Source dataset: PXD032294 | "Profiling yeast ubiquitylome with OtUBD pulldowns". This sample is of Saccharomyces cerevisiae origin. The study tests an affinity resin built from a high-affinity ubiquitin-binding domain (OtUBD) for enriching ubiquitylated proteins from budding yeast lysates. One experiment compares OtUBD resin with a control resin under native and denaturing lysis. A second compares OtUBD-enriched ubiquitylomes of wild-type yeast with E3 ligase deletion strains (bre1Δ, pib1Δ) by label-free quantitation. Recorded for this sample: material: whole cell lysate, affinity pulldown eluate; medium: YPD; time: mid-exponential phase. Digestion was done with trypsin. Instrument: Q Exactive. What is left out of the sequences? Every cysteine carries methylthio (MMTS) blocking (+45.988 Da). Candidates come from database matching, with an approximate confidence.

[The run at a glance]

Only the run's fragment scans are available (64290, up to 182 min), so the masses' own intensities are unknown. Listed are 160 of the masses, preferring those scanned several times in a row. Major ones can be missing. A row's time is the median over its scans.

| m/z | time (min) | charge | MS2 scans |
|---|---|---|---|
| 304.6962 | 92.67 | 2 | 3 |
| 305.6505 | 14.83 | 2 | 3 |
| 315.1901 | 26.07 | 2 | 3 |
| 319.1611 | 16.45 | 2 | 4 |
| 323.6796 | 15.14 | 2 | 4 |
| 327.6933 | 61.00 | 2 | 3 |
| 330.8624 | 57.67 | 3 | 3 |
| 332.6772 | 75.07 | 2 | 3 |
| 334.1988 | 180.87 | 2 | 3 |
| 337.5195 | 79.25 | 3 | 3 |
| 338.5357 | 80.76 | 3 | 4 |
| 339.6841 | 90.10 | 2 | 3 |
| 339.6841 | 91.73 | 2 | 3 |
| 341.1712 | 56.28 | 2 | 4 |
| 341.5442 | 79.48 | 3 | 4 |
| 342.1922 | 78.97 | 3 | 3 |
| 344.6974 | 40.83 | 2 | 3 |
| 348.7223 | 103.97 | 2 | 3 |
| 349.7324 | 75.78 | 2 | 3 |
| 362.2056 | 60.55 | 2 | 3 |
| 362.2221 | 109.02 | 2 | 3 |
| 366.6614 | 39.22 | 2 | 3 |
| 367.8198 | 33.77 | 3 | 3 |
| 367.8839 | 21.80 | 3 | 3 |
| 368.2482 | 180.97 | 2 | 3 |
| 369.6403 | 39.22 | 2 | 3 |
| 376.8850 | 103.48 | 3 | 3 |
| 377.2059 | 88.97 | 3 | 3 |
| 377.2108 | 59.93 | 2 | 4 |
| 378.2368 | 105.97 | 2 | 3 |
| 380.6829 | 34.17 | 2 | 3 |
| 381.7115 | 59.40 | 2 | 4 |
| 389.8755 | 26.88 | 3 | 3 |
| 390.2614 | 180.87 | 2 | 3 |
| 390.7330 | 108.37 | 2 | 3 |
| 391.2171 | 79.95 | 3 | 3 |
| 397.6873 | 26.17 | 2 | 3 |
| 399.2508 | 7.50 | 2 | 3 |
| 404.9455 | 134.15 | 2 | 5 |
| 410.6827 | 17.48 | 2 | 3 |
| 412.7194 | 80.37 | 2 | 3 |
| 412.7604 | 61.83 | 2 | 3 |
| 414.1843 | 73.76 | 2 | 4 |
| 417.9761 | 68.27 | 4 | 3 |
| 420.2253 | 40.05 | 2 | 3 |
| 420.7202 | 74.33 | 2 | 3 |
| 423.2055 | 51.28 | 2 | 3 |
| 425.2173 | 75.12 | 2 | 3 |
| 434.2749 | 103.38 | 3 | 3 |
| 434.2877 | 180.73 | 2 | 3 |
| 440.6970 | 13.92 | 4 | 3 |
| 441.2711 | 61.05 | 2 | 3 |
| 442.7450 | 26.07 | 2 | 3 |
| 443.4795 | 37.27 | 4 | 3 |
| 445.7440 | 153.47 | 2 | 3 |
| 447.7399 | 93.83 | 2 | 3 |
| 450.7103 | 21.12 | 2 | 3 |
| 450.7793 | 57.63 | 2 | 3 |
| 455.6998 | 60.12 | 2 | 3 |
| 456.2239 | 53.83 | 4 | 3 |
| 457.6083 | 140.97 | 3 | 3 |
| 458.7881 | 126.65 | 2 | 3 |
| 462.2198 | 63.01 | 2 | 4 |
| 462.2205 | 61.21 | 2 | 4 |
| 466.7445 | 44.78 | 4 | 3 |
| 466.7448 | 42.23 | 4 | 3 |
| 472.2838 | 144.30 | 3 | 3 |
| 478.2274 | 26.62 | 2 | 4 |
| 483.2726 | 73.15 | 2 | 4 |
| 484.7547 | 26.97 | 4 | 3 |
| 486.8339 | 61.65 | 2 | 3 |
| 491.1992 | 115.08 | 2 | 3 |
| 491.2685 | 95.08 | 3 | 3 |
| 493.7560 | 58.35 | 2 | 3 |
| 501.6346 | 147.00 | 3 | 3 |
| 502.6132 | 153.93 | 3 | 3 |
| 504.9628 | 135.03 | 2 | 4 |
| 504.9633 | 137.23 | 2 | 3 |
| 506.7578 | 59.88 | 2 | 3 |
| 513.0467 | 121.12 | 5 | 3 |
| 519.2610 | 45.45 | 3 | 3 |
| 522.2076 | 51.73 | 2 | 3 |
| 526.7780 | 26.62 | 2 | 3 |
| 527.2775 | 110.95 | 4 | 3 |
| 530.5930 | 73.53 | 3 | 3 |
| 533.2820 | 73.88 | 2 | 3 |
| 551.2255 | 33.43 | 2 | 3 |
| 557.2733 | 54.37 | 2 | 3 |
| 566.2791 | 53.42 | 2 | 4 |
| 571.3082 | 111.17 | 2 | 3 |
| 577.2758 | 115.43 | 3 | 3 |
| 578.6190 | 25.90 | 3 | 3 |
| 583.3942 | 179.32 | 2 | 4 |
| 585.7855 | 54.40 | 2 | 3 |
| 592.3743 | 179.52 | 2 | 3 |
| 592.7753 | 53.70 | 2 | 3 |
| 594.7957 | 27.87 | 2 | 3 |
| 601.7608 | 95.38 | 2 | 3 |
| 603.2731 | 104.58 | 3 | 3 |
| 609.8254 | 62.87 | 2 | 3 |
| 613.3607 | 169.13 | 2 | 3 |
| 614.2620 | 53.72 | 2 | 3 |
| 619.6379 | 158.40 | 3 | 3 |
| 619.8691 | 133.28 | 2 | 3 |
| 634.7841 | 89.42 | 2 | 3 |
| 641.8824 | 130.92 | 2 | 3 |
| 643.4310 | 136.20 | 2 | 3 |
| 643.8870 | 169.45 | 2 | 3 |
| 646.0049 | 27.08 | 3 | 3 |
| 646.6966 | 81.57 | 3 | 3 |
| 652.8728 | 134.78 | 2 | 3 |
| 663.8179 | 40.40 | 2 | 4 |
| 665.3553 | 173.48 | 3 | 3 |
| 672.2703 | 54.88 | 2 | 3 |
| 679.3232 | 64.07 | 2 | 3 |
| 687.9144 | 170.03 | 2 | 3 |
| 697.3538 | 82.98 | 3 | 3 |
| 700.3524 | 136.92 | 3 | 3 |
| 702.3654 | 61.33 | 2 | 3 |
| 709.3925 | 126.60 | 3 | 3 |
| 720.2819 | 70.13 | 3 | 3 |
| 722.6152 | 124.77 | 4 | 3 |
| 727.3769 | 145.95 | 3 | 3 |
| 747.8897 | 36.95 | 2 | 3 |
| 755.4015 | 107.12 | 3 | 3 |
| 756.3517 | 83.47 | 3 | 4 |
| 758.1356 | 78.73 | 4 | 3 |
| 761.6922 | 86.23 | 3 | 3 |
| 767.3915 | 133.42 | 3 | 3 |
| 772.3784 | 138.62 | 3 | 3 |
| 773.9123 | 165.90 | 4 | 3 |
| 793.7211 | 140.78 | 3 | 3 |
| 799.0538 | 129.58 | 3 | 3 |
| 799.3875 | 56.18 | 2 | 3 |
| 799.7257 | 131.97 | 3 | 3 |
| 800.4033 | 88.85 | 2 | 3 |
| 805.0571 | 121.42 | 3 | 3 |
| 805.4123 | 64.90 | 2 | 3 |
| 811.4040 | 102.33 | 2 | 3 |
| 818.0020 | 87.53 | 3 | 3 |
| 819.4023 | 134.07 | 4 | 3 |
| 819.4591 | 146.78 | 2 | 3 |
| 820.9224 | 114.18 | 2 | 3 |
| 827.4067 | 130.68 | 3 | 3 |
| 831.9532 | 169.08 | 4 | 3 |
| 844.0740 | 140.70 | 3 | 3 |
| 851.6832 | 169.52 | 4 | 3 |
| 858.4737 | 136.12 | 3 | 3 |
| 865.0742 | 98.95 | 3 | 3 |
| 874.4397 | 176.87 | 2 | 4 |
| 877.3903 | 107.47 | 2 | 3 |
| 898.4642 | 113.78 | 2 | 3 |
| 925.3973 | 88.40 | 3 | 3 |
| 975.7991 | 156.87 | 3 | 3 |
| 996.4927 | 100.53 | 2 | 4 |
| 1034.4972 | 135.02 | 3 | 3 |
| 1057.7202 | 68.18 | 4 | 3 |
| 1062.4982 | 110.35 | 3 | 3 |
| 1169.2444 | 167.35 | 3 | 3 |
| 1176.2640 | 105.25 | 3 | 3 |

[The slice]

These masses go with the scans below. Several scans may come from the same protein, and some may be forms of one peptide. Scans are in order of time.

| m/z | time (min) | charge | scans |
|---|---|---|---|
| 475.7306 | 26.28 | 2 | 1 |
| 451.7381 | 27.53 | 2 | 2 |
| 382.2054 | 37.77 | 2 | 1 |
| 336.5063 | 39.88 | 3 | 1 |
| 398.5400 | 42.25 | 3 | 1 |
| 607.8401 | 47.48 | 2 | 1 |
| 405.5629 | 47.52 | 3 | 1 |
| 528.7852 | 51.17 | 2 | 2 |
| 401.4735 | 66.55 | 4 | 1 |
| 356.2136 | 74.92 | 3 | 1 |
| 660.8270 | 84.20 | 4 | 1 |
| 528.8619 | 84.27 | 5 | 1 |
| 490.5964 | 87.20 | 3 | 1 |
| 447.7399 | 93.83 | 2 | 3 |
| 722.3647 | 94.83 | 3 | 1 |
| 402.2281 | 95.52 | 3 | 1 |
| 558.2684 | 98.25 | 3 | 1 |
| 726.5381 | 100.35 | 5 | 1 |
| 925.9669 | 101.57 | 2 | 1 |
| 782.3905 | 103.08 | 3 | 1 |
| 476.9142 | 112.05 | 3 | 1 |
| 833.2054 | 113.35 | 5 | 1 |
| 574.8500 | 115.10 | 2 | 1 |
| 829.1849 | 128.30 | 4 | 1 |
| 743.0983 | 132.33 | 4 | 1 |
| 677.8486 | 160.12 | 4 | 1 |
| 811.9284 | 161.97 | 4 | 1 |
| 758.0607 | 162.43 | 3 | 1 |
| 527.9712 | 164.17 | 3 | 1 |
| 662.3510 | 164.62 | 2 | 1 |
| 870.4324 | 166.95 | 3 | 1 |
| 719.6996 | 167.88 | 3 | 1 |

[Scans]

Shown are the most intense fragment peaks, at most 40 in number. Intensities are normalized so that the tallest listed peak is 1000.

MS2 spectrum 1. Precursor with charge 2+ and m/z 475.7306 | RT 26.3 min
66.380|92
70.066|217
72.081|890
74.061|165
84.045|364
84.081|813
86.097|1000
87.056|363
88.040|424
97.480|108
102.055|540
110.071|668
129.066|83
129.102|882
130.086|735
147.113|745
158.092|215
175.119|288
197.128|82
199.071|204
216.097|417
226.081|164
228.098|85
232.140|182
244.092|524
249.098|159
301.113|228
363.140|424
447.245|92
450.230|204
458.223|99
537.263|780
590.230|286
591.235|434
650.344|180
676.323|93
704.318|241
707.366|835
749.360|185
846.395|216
Ions assigned:
175.119: y1 +R
450.230: y4 +STS
537.263: y5 +S
650.344: y6 +L
707.366: y7 +G
244.092: b2 +NE
301.113: b3 +G
158.092: y1-NH3
226.081: b2-H2O
87.056: a1
216.097: a2
74.061: imm T
84.045: imm E-H2O
86.097: imm L/I
102.055: imm E
Interpretation: NEGLSSTSR 0.99

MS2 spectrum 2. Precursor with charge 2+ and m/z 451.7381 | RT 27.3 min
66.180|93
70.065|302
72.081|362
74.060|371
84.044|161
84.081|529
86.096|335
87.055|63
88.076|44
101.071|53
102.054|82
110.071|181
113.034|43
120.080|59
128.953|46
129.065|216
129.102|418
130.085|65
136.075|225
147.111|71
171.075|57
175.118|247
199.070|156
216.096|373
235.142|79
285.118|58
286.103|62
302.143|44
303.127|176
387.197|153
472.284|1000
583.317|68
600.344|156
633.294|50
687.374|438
Ions assigned:
175.118: y1 +R
472.284: y4 +PLS
600.344: y5 +Q
687.374: y6 +S
216.096: b2 +TN
303.127: b3 +S
583.317: y5-NH3
199.070: b2-NH3
285.118: b3-H2O
286.103: b3-NH3
74.060: a1
70.065: imm P
84.044: imm Q-NH3
86.096: imm L/I
87.055: imm N
101.071: imm Q
Interpretation: TNSQPLSR 0.99

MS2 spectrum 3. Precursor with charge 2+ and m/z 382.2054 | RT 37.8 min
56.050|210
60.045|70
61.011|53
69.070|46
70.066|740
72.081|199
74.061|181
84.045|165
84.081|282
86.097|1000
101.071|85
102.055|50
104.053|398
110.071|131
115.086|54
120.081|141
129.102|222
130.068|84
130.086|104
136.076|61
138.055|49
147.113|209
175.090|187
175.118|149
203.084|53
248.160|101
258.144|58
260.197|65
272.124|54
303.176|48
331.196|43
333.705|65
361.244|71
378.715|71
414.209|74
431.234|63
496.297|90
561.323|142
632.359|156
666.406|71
Ions assigned:
147.113: y1 +K
248.160: y2 +T
361.244: y3 +L
561.323: y5 +AE
632.359: y6 +A
203.084: b2 +MA
129.102: y1-H2O
130.086: y1-NH3
175.090: a2
272.124: int. AAE
74.061: imm T
84.045: imm E-H2O
84.081: imm K-NH3
86.097: imm L/I
102.055: imm E
104.053: imm M
Interpretation: MAAELTK 0.99

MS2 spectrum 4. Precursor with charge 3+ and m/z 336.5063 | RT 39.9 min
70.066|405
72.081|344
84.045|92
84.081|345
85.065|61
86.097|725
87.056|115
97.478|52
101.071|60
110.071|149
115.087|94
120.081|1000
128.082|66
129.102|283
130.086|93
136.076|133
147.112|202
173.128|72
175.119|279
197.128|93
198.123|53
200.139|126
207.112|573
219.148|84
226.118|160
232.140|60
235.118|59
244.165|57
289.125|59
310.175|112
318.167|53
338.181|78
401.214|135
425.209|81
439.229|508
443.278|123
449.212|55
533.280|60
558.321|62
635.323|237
Ions assigned:
175.119: y1 +R
401.214: y3 +PE
635.323: y5 +PH
318.167: y5++
70.066: imm P
84.045: imm E-H2O
101.071: imm Q
110.071: imm H
120.081: imm F
Interpretation: FPQPHPER 0.90

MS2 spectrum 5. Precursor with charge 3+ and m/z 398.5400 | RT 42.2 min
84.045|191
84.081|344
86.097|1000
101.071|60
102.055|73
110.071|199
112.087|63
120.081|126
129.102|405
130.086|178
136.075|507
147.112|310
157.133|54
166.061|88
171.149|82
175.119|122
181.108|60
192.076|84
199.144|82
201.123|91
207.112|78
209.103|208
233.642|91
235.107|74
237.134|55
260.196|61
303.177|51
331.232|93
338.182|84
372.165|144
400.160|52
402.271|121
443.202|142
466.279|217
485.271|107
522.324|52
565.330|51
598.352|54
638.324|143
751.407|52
Ions assigned:
147.112: y1 +K
466.279: y3 +YR
233.642: y3++
638.324: y5 +GD
751.407: y6 +L
209.103: b2 +AH
372.165: b3 +Y
443.202: b4 +A
129.102: y1-H2O
130.086: y1-NH3
181.108: a2
207.112: int. YA-CO
235.107: int. YA
84.081: imm K-NH3
86.097: imm L/I
110.071: imm H
112.087: imm R-NH3
136.075: imm Y
Interpretation: AHYALGDYRK 0.99

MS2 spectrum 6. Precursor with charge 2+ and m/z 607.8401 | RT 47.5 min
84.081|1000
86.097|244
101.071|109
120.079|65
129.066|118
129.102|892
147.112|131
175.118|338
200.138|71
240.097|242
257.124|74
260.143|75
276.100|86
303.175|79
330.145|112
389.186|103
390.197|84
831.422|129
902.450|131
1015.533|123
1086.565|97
Ions assigned:
147.112: y1 +K
390.197: y3 +QD
831.422: y7
902.450: y8 +A
1015.533: y9 +L
1086.565: y10 +A
200.138: b2 +KA
129.102: y1-H2O
84.081: imm K-NH3
86.097: imm L/I
101.071: imm Q
Interpretation: KALADVVQQDK 0.99

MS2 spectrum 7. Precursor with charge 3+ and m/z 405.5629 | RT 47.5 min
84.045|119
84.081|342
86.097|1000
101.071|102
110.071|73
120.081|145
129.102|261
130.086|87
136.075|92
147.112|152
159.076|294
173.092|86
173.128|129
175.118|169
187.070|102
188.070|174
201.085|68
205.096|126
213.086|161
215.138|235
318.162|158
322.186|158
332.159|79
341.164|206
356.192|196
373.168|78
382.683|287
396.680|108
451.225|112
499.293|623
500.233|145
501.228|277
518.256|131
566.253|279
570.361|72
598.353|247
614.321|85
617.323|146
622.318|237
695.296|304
Ions assigned:
147.112: y1 +K
518.256: y4 +QQD
617.323: y5 +V
598.353: b6
129.102: y1-H2O
130.086: y1-NH3
373.168: y3-NH3
501.228: y4-NH3
570.361: a6
356.192: int. VQQ
84.045: imm Q-NH3
84.081: imm K-NH3
86.097: imm L/I
101.071: imm Q
Interpretation: KALADVVQQDK 0.90

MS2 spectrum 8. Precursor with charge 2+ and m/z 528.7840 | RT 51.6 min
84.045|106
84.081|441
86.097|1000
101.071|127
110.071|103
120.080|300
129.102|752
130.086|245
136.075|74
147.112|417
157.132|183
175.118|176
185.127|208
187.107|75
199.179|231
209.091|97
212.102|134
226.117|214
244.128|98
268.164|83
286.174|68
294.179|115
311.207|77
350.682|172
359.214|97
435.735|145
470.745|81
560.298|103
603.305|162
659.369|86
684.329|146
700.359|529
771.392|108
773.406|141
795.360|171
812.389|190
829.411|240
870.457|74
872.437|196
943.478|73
Ions assigned:
147.112: y1 +K
560.298: y5
659.369: y6 +V
773.406: y7 +N
870.457: y8 +P
435.735: y8++
187.107: b2 +VS
129.102: y1-H2O
130.086: y1-NH3
470.745: y9-NH3++
84.045: imm Q-NH3
84.081: imm K-NH3
86.097: imm L/I
101.071: imm Q
Interpretation: VSPNVGDQLK 0.90

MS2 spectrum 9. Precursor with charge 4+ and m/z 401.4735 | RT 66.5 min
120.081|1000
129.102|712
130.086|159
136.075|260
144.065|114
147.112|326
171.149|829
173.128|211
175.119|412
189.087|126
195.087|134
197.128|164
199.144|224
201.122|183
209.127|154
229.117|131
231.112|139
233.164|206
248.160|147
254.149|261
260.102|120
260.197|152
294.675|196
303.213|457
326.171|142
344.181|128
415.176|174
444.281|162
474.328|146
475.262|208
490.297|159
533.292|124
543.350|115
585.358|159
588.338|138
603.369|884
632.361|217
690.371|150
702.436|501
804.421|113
Ions assigned:
175.119: y1 +R
303.213: y2 +K
475.262: y4 +GD
588.338: y5 +L
294.675: y5++
804.421: y7 +TD
229.117: b2 +ID
201.122: a2
Interpretation: IDTVLKETDLGDKR 0.90

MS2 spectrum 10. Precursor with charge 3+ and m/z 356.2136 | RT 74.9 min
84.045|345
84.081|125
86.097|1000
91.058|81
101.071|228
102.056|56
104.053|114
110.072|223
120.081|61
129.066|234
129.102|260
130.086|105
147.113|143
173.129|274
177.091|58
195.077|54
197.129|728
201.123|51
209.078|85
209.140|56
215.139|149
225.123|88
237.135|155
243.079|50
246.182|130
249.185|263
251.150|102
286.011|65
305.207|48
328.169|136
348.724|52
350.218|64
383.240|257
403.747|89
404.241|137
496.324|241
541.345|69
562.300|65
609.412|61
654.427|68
Ions assigned:
147.113: y1 +K
246.182: y2 +V
383.240: y3 +H
496.324: y4 +I
609.412: y5 +L
305.207: y5++
348.724: y6++ +S
129.102: y1-H2O
130.086: y1-NH3
403.747: y7-H2O++
404.241: y7-NH3++
225.123: b2-H2O
102.056: a1
215.139: a2
173.129: int. SL-CO
201.123: int. SL
209.140: int. HV-CO
237.135: int. HV
251.150: int. IH
350.218: int. IHV
84.045: imm E-H2O
84.081: imm K-NH3
86.097: imm L/I
101.071: imm Q
110.072: imm H
Interpretation: EIQSLIHVK 0.99

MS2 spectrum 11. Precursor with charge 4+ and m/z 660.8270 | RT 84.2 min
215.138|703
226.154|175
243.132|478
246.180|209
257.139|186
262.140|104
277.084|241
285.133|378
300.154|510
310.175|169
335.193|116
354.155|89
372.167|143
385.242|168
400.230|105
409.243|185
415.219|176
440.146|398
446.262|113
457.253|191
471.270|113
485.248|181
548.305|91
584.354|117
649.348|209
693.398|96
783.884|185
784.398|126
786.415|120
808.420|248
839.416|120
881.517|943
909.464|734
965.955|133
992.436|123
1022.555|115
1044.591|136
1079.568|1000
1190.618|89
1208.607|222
Ions assigned:
335.193: y3 +STK
548.305: y5 +NV
649.348: y6 +T
786.415: y7 +H
992.436: y9 +GC
965.955: y18++
485.248: b4
243.132: b4++
Interpretation: ISFHPKPLKGDWNGAGCHTNVSTK 0.90
Looks chimeric with: IEGLTDNAVVYK (2+), giving b3 300.154, y2 310.175, y3 409.243, y6 693.398, y7 808.420, y9 1022.555

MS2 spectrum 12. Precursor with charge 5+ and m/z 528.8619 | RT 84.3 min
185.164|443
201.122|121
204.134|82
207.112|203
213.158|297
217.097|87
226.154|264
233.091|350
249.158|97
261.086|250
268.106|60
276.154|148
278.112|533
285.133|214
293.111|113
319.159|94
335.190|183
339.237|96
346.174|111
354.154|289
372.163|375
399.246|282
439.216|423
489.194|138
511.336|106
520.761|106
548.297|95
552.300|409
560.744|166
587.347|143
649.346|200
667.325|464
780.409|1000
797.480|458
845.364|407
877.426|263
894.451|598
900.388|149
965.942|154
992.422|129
Same neutral mass as scan 11, in a different charge state and at about the same time. The peaks in common include that scan's y3, y5, y6, y9 and y18++.
Ions assigned:
335.190: y3 +STK
548.297: y5 +NV
649.346: y6 +T
992.422: y9 +GCH
560.744: y11++ +GA
965.942: y18++
201.122: b2 +IS
780.409: b14-H2O++
339.237: int. KPL
354.154: int. SFH-H2O
372.163: int. SFH
Interpretation: ISFHPKPLKGDWNGAGCHTNVSTK 0.90

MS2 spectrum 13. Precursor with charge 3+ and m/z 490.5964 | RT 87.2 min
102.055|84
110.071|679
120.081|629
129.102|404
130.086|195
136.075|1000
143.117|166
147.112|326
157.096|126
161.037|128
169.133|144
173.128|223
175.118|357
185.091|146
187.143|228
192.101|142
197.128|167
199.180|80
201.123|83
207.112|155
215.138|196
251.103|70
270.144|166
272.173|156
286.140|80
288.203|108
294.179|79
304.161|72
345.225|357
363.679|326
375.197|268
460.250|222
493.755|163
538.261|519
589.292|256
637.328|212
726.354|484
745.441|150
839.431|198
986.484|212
Ions assigned:
175.118: y1 +R
288.203: y2 +I
345.225: y3 +G
460.250: y4 +N(+0.98)
589.292: y5 +E
726.354: y6 +H
363.679: y6++
839.431: y7 +I
493.755: y8++ +F
637.328: y11++ +STV
197.128: b2 +VP
169.133: a2
157.096: int. PS-CO
173.128: int. TV-CO
185.091: int. PS
201.123: int. TV
286.140: int. PST
102.055: imm E
110.071: imm H
120.081: imm F
Interpretation: VPSTVFIHEN(+0.98)GIR 0.99

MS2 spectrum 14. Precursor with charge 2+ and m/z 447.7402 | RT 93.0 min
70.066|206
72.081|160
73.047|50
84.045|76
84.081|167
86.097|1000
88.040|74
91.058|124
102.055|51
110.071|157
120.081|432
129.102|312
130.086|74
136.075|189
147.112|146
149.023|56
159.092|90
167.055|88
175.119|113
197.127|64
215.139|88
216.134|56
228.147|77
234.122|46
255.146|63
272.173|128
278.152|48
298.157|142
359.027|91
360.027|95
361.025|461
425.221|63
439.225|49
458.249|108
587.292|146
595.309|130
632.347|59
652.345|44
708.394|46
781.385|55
Ions assigned:
147.112: y1 +K
278.152: y2 +M
425.221: y3 +F
652.345: y5 +NI
781.385: y6 +E
129.102: y1-H2O
130.086: y1-NH3
215.139: a2
439.225: prec-NH3++
84.045: imm E-H2O
84.081: imm K-NH3
86.097: imm L/I
102.055: imm E
120.081: imm F
Interpretation: IENIFMK 0.99

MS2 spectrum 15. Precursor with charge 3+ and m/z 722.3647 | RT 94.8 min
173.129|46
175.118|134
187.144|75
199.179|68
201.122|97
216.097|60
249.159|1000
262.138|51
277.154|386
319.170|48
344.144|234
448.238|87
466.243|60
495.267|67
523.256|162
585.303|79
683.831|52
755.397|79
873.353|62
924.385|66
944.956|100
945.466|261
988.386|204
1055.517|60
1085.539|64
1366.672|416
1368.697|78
Ions assigned:
262.138: y2 +DK
448.238: y4 +SV
585.303: y5 +H
755.397: y7 +GL
1055.517: y10 +GGW
1366.672: y13 +PVD
683.831: y13++
944.956: y18++
277.154: b2 +YI
249.159: a2
216.097: int. NT
Interpretation: YIVNTAHPVDGGWGLHSVDK 0.90

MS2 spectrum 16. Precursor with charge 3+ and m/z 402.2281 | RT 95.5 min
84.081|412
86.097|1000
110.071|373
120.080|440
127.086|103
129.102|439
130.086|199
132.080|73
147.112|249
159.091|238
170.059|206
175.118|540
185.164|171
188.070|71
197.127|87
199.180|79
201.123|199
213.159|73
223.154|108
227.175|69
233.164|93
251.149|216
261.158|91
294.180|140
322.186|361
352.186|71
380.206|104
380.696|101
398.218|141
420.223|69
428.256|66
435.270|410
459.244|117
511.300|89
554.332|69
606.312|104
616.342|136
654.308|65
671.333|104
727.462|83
Ions assigned:
175.118: y1 +R
322.186: y2 +F
435.270: y3 +L
671.333: b6
380.206: y6-H2O++
654.308: b6-NH3
201.123: a2
185.164: int. VL-CO
213.159: int. VL
233.164: int. LF-CO
261.158: int. LF
84.081: imm K-NH3
86.097: imm L/I
120.080: imm F
Interpretation: DLKAENVLFR 0.99

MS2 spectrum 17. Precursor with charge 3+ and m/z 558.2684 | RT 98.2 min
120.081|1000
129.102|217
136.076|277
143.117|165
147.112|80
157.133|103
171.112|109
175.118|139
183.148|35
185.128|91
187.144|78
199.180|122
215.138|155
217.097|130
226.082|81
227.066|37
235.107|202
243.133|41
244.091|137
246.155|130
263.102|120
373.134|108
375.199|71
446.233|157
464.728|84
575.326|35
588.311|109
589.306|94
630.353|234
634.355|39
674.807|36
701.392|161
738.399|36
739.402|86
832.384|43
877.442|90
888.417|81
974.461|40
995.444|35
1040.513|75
Ions assigned: nothing assigned
Interpretation: unidentified
Some peaks fit a peptide that may have been co-isolated: AVGFIEDNQAAIAEAR (3+), giving b2 171.112, y1 175.118, y2 246.155, y3 375.199, y4 446.233, y6 630.353, y7 701.392, b9 974.461

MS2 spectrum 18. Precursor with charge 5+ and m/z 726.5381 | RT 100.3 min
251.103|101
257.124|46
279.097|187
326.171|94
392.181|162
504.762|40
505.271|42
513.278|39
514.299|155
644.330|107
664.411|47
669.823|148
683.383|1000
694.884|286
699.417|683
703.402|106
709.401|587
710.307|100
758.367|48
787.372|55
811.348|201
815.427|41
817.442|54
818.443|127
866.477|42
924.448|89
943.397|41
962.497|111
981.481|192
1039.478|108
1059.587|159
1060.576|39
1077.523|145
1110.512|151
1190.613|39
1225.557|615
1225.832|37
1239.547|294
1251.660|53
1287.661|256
Ions assigned:
815.427: y7
962.497: y8 +F
1077.523: y9 +D
1190.613: y10 +L
1287.661: y11 +P
644.330: y11++
1039.478: b10-NH3
811.348: b15-H2O++
Interpretation: SLGNHVM(+15.99)GMIEDDHSTSQQQQPLDFTSEHTLK picked at isotope +2 0.30; or SLGNHVMGM(+15.99)IEDDHSTSQQQQPLDFTSEHTLK picked at isotope +2 0.25
Localization is not certain.

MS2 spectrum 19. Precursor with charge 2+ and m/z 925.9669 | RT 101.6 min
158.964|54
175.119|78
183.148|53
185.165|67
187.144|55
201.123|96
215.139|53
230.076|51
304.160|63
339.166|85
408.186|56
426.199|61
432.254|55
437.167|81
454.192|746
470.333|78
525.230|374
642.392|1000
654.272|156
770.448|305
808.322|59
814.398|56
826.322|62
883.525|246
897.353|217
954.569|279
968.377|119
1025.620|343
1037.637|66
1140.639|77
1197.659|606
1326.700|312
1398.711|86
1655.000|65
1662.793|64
Ions assigned:
175.119: y1 +R
304.160: y2 +E
432.254: y3 +K
642.392: y5 +PL
770.448: y6 +Q
883.525: y7 +L
954.569: y8 +A
1025.620: y9 +A
1140.639: y10 +D
1197.659: y11 +G
1326.700: y12 +E
339.166: b3 +(-17.03)-QLN
454.192: b4 +D
525.230: b5 +A
654.272: b6 +E
826.322: b8 +GD
897.353: b9 +A
437.167: b4-NH3
808.322: b8-H2O
426.199: a4
230.076: int. ND
Interpretation: (-17.03)-QLNDAEGDAALQPLKER 0.99

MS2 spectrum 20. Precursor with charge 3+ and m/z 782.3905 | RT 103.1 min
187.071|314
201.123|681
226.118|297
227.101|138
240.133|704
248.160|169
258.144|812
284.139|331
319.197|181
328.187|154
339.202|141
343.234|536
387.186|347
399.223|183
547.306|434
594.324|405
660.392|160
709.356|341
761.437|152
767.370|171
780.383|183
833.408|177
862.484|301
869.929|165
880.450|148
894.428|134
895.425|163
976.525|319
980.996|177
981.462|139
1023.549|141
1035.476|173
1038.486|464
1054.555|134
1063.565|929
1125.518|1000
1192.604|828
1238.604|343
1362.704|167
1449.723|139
Ions assigned:
594.324: y5
709.356: y6 +D
780.383: y7 +A
894.428: y8 +N
981.462: y9 +S
1038.486: y10 +G
1125.518: y11 +S
1238.604: y12 +L
880.450: b7
1362.704: b12
1449.723: b13 +S
240.133: int. LSG-H2O
258.144: int. LSG
339.202: int. PQL
387.186: int. EEK
767.370: int. PEEKPW
895.425: y8 iso1
Interpretation: LPEEKPWPQLSGSNADAQTFK picked at isotope +2 0.85

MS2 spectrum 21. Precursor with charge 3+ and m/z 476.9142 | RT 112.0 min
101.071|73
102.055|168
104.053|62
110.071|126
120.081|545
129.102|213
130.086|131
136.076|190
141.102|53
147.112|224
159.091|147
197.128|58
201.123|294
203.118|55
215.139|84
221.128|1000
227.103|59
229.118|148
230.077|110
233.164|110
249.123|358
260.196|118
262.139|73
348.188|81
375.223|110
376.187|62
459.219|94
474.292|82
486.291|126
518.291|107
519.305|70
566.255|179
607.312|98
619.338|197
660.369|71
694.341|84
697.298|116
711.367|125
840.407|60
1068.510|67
Ions assigned: nothing assigned
Interpretation: not identified

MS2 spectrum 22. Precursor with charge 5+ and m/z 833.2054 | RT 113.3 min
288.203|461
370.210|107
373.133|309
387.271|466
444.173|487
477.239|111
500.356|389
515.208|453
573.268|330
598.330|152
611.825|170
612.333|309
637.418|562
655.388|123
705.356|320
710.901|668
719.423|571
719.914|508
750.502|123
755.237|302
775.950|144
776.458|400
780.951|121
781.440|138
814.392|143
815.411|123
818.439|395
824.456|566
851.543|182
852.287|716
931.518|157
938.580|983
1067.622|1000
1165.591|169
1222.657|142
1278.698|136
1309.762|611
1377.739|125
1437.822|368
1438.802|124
Ions assigned:
477.239: y5
705.356: y7 +LD
818.439: y8 +L
931.518: y9 +L
1222.657: y12 +PGH
611.825: y12++
573.268: b10++
814.392: b7-NH3
Interpretation: NTHDLHLGQELTESTVNHTNHSDDELPGHLLLDSGASR picked at isotope +2 0.55

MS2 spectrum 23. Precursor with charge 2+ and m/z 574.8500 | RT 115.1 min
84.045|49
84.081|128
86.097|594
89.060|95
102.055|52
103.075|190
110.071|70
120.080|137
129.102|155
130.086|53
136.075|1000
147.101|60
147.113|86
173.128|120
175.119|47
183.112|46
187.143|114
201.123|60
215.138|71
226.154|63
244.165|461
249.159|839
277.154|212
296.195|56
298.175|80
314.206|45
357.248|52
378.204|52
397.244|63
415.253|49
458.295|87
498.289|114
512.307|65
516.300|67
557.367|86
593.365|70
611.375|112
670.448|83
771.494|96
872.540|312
Ions assigned:
147.113: y1 +K
244.165: y2 +P
357.248: y3 +I
458.295: y4 +T
557.367: y5 +V
670.448: y6 +L
771.494: y7 +T
872.540: y8 +T
277.154: b2 +YL
378.204: b3 +T
129.102: y1-H2O
130.086: y1-NH3
226.154: y2-H2O
249.159: a2
173.128: int. VT-CO
183.112: int. VT-H2O
187.143: int. LT-CO
201.123: int. VT
215.138: int. LT
296.195: int. TLV-H2O
314.206: int. TLV
415.253: int. TTLV
84.081: imm K-NH3
86.097: imm L/I
136.075: imm Y
Interpretation: YLTTLVTIPK 0.99

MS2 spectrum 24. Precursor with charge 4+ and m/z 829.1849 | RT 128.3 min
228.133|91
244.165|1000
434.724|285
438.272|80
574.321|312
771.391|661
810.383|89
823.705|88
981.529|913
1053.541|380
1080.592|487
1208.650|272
Ions assigned:
244.165: y2 +PK
1053.541: y18++
771.391: b7
434.724: b8++ +P
981.529: b9 +L
1080.592: b10 +V
1208.650: b11 +Q
228.133: int. VQ
438.272: int. PLVQ
Interpretation: KPESISEPLVQPDYTMESQKVEQTVLIPK 0.60

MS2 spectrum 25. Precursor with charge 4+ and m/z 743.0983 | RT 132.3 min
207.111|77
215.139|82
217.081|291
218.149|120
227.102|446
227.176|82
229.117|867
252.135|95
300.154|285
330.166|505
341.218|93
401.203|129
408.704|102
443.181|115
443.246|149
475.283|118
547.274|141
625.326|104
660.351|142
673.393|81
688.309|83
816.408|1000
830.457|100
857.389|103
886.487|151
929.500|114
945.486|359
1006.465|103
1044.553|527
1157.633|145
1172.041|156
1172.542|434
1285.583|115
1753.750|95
Ions assigned:
218.149: y2 +AK
475.283: y4 +KE
816.408: y7 +PED
408.704: y7++
929.500: y8 +L
1172.041: y19++
229.117: b2 +DI
300.154: b3 +A
401.203: b4 +T
330.166: y3-NH3
217.081: int. TD
227.102: int. PE
Interpretation: DIATPETDDSIYDRDWFLPEDKEAK 0.90

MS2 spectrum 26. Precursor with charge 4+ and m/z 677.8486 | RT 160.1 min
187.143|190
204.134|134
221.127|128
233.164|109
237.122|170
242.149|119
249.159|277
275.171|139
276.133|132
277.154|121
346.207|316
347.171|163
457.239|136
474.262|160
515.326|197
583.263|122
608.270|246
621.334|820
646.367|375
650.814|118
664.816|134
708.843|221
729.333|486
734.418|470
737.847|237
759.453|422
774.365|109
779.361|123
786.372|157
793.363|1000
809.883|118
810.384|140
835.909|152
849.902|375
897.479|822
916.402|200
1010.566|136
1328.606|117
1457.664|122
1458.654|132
Ions assigned:
204.134: y2 +GK
275.171: y3 +A
346.207: y4 +A
474.262: y5 +Q
621.334: y6 +F
734.418: y7 +I
897.479: y8 +Y
1010.566: y9 +L
608.270: b10++
1328.606: b11 +I
664.816: b11++
1457.664: b12 +E
729.333: b12++
793.363: b13++ +Q
849.902: b14++ +L
457.239: y5-NH3
237.122: a2
242.149: int. QL
249.159: int. LY-CO
276.133: int. FQ
277.154: int. LY
347.171: int. FQA
Interpretation: TYNEHIRDEGIEQLLYIFQAAGK 0.99

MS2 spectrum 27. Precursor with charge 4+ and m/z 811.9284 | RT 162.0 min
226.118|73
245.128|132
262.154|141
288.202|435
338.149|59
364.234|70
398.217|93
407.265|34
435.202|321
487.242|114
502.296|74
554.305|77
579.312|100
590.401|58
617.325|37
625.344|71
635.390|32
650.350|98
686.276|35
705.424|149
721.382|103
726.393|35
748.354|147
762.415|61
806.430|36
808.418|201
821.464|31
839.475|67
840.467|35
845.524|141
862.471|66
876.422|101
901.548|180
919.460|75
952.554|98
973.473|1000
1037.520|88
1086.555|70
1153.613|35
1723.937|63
Ions assigned:
407.265: y3 +FLK
579.312: y5 +GD
650.350: y6 +A
721.382: y7 +A
808.418: y8 +S
1037.520: y10 +TQ
686.276: y13-NH3++
Interpretation: KQNLVPKLIHLLDPVFDSCTQSAAGDFLK picked at isotope +1 0.55

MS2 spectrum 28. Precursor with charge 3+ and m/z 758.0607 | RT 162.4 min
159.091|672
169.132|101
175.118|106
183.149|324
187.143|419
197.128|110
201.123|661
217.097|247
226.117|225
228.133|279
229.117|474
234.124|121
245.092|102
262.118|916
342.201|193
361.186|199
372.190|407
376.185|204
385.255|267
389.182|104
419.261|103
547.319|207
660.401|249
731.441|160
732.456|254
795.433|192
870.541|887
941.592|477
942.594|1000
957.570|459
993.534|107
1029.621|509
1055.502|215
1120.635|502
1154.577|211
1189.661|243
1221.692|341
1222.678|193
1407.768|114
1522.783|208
Ions assigned:
419.261: y4
547.319: y5 +Q
660.401: y6 +I
870.541: y8 +PI
957.570: y9 +S
1120.635: y10 +Y
1221.692: y11 +T
1407.768: y12 +W
1522.783: y13 +D
262.118: b2 +FN
245.092: b2-NH3
234.124: a2
342.201: int. DLL
376.185: int. FDL
159.091: imm W
Interpretation: FNFDLLDWTYSPIIQSGKK 0.99

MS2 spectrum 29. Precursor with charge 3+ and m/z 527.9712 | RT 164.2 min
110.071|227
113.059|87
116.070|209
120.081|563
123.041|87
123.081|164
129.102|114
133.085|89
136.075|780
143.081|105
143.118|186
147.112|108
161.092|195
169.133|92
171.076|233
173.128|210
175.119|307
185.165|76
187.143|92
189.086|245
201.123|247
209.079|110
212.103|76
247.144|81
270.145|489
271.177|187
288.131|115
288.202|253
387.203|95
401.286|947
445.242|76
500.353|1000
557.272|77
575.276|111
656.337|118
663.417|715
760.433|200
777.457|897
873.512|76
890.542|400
Ions assigned:
175.119: y1 +R
288.202: y2 +L
401.286: y3 +I
500.353: y4 +V
663.417: y5 +Y
777.457: y6 +N
890.542: y7 +L
189.086: b2 +ST
271.177: y2-NH3
760.433: y6-NH3
873.512: y7-NH3
171.076: b2-H2O
270.145: b3-H2O
575.276: b6-H2O
161.092: a2
173.128: int. TV-CO
201.123: int. TV
247.144: int. VF
120.081: imm F
136.075: imm Y
Interpretation: STVFGTVLNYVILR 0.99

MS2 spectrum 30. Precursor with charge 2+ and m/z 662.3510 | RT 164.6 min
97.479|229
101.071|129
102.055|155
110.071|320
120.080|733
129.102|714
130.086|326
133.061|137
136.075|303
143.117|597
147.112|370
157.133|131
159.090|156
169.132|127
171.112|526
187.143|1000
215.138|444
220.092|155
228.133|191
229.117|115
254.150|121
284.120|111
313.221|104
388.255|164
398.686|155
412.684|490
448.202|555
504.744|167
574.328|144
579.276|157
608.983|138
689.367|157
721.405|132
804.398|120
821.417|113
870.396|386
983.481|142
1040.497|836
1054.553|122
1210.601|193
Ions assigned:
147.112: y1 +K
388.255: y3 +QL
574.328: y4 +W
721.405: y5 +F
870.396: y6 +C
983.481: y7 +L
1040.497: y8 +G
1210.601: y10 +GI
171.112: b2 +IG
129.102: y1-H2O
130.086: y1-NH3
143.117: a2
228.133: int. GIG
101.071: imm Q
120.080: imm F
159.090: imm W
Interpretation: IGIGLCFWQLK 0.99

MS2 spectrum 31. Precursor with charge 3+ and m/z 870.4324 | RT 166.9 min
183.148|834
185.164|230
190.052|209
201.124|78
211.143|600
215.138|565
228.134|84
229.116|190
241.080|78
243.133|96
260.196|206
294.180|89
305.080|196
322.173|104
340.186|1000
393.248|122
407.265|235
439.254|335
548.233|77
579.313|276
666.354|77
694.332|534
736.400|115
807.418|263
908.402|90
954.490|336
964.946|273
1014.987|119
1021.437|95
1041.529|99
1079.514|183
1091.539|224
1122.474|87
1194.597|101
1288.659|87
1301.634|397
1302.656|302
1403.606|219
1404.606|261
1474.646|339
Ions assigned:
260.196: y2 +IK
407.265: y3 +F
579.313: y5 +GD
694.332: y6 +N(+0.98)
807.418: y7 +I
954.490: y8 +F
1091.539: y9 +H
1403.606: y11 +CY
1474.646: y12 +A
908.402: y15++ +NNL
964.946: y16++ +L
243.133: b2 +EI
340.186: b3 +P
322.173: b3-H2O
215.138: a2
183.148: int. IP-CO
201.124: int. EV-CO
211.143: int. IP
228.134: int. LN
229.116: int. EV
439.254: int. PLEV
1404.606: y11 iso1
Interpretation: EIPLEVLNNLACYHFIN(+0.98)GDFIK 0.99

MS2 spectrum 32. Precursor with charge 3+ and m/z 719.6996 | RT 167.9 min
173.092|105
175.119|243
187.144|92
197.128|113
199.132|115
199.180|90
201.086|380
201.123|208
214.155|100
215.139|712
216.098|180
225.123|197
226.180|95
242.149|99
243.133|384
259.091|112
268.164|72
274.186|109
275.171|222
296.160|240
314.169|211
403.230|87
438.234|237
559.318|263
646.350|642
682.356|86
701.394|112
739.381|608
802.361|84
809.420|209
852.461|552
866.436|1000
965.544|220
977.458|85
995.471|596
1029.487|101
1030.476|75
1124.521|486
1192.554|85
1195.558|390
Ions assigned:
275.171: y3 +AGK
438.234: y4 +Y
682.356: y6 +ML
739.381: y7 +G
852.461: y8 +L
965.544: y9 +I
216.098: b2 +TN
802.361: b7
1029.487: b9 +LN
1192.554: b10 +Y
Interpretation: TNESLQELNYILGMLYAGK 0.99

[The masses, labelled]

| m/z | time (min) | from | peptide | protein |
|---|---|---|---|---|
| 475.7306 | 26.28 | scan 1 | NEGLSSTSR | PIK1 |
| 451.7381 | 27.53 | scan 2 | TNSQPLSR | PIK1 |
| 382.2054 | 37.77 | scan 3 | MAAELTK | DIM1 |
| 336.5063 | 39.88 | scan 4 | FPQPHPER | ERG7 |
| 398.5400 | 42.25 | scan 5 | AHYALGDYRK | CTR9 |
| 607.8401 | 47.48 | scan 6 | KALADVVQQDK | SPT16 |
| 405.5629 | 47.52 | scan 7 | KALADVVQQDK | SPT16 |
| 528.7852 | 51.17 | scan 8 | VSPNVGDQLK | SAP185 |
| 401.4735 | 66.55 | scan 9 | IDTVLKETDLGDKR | DIM1 |
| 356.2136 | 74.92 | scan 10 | EIQSLIHVK | SUA7 |
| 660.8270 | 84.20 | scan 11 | ISFHPKPLKGDWNGAGCHTNVSTK | GLN1 |
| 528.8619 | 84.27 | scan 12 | ISFHPKPLKGDWNGAGCHTNVSTK | GLN1 |
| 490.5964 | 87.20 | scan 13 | VPSTVFIHEN(+0.98)GIR | SPT16 |
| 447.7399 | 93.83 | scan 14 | IENIFMK | OMA1 |
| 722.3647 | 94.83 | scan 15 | YIVNTAHPVDGGWGLHSVDK | ERG7 |
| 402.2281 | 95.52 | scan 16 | DLKAENVLFR | TDA1 |
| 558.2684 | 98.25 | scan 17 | not assigned | - |
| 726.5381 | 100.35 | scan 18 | SLGNHVM(+15.99)GMIEDDHSTSQQQQPLDFTSEHTLK picked at isotope +2 (only a guess) | SLA2, if the peptide is right |
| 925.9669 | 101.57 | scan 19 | (-17.03)-QLNDAEGDAALQPLKER | SLA2 |
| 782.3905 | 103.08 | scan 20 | LPEEKPWPQLSGSNADAQTFK picked at isotope +2 | TDA1 |
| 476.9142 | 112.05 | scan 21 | not assigned | - |
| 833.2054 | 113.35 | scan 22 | NTHDLHLGQELTESTVNHTNHSDDELPGHLLLDSGASR picked at isotope +2 (uncertain) | TY1B-BL, if the peptide is right |
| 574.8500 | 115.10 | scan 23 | YLTTLVTIPK | SLA2 |
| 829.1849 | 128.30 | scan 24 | KPESISEPLVQPDYTMESQKVEQTVLIPK (uncertain) | UME1, if the peptide is right |
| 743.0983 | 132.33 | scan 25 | DIATPETDDSIYDRDWFLPEDKEAK | GSH1 |
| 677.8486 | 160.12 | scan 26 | TYNEHIRDEGIEQLLYIFQAAGK | GSH1 |
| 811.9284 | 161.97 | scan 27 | KQNLVPKLIHLLDPVFDSCTQSAAGDFLK picked at isotope +1 (uncertain) | SAP185, if the peptide is right |
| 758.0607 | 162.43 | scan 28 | FNFDLLDWTYSPIIQSGKK | SPT16 |
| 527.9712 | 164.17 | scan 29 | STVFGTVLNYVILR | ERG7 |
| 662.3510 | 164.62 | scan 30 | IGIGLCFWQLK | CTR9 |
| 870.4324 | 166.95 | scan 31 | EIPLEVLNNLACYHFIN(+0.98)GDFIK | CTR9 |
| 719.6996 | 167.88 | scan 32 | TNESLQELNYILGMLYAGK | CTR9 |

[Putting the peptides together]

- Scans 1 and 2: 2 peptides of Phosphatidylinositol 4-kinase PIK1 (PIK1, P39104). These scans cover residues 394-401 and 594-602 of its 1066 residues.
- Scans 3 and 9: 2 peptides of Dimethyladenosine transferase (DIM1, P41819). These scans cover residues 90-96 and 281-294 of its 318 residues.
- Scans 4, 15 and 29: 3 peptides of Lanosterol synthase ERG7 (ERG7, P38604). These scans cover residues 57-64 and 131-164 of its 731 residues.
- Scans 5, 30, 31 and 32: 4 peptides of RNA polymerase-associated protein CTR9 (CTR9, P89105). These scans cover residues 222-232, 347-356, 401-419 and 498-519 of its 1077 residues.
- Scans 6, 7, 13 and 28: 3 peptides of FACT complex subunit SPT16 (SPT16, P32558). These scans cover residues 248-266, 658-668 and 694-706 of its 1035 residues.
- Scans 16 and 20: 2 peptides of Serine/threonine-protein kinase TDA1 (TDA1, Q03533). These scans cover residues 15-35 and 180-189 of its 586 residues.
- Scans 19 and 23: 2 peptides of Protein SLA2 (SLA2, P33338). These scans cover residues 211-227 and 247-256 of its 968 residues. Scan 18 may belong here too.
- Scans 25 and 26: 2 peptides of Glutamate--cysteine ligase (GSH1, P32477). These scans cover residues 17-39 and 221-245 of its 678 residues.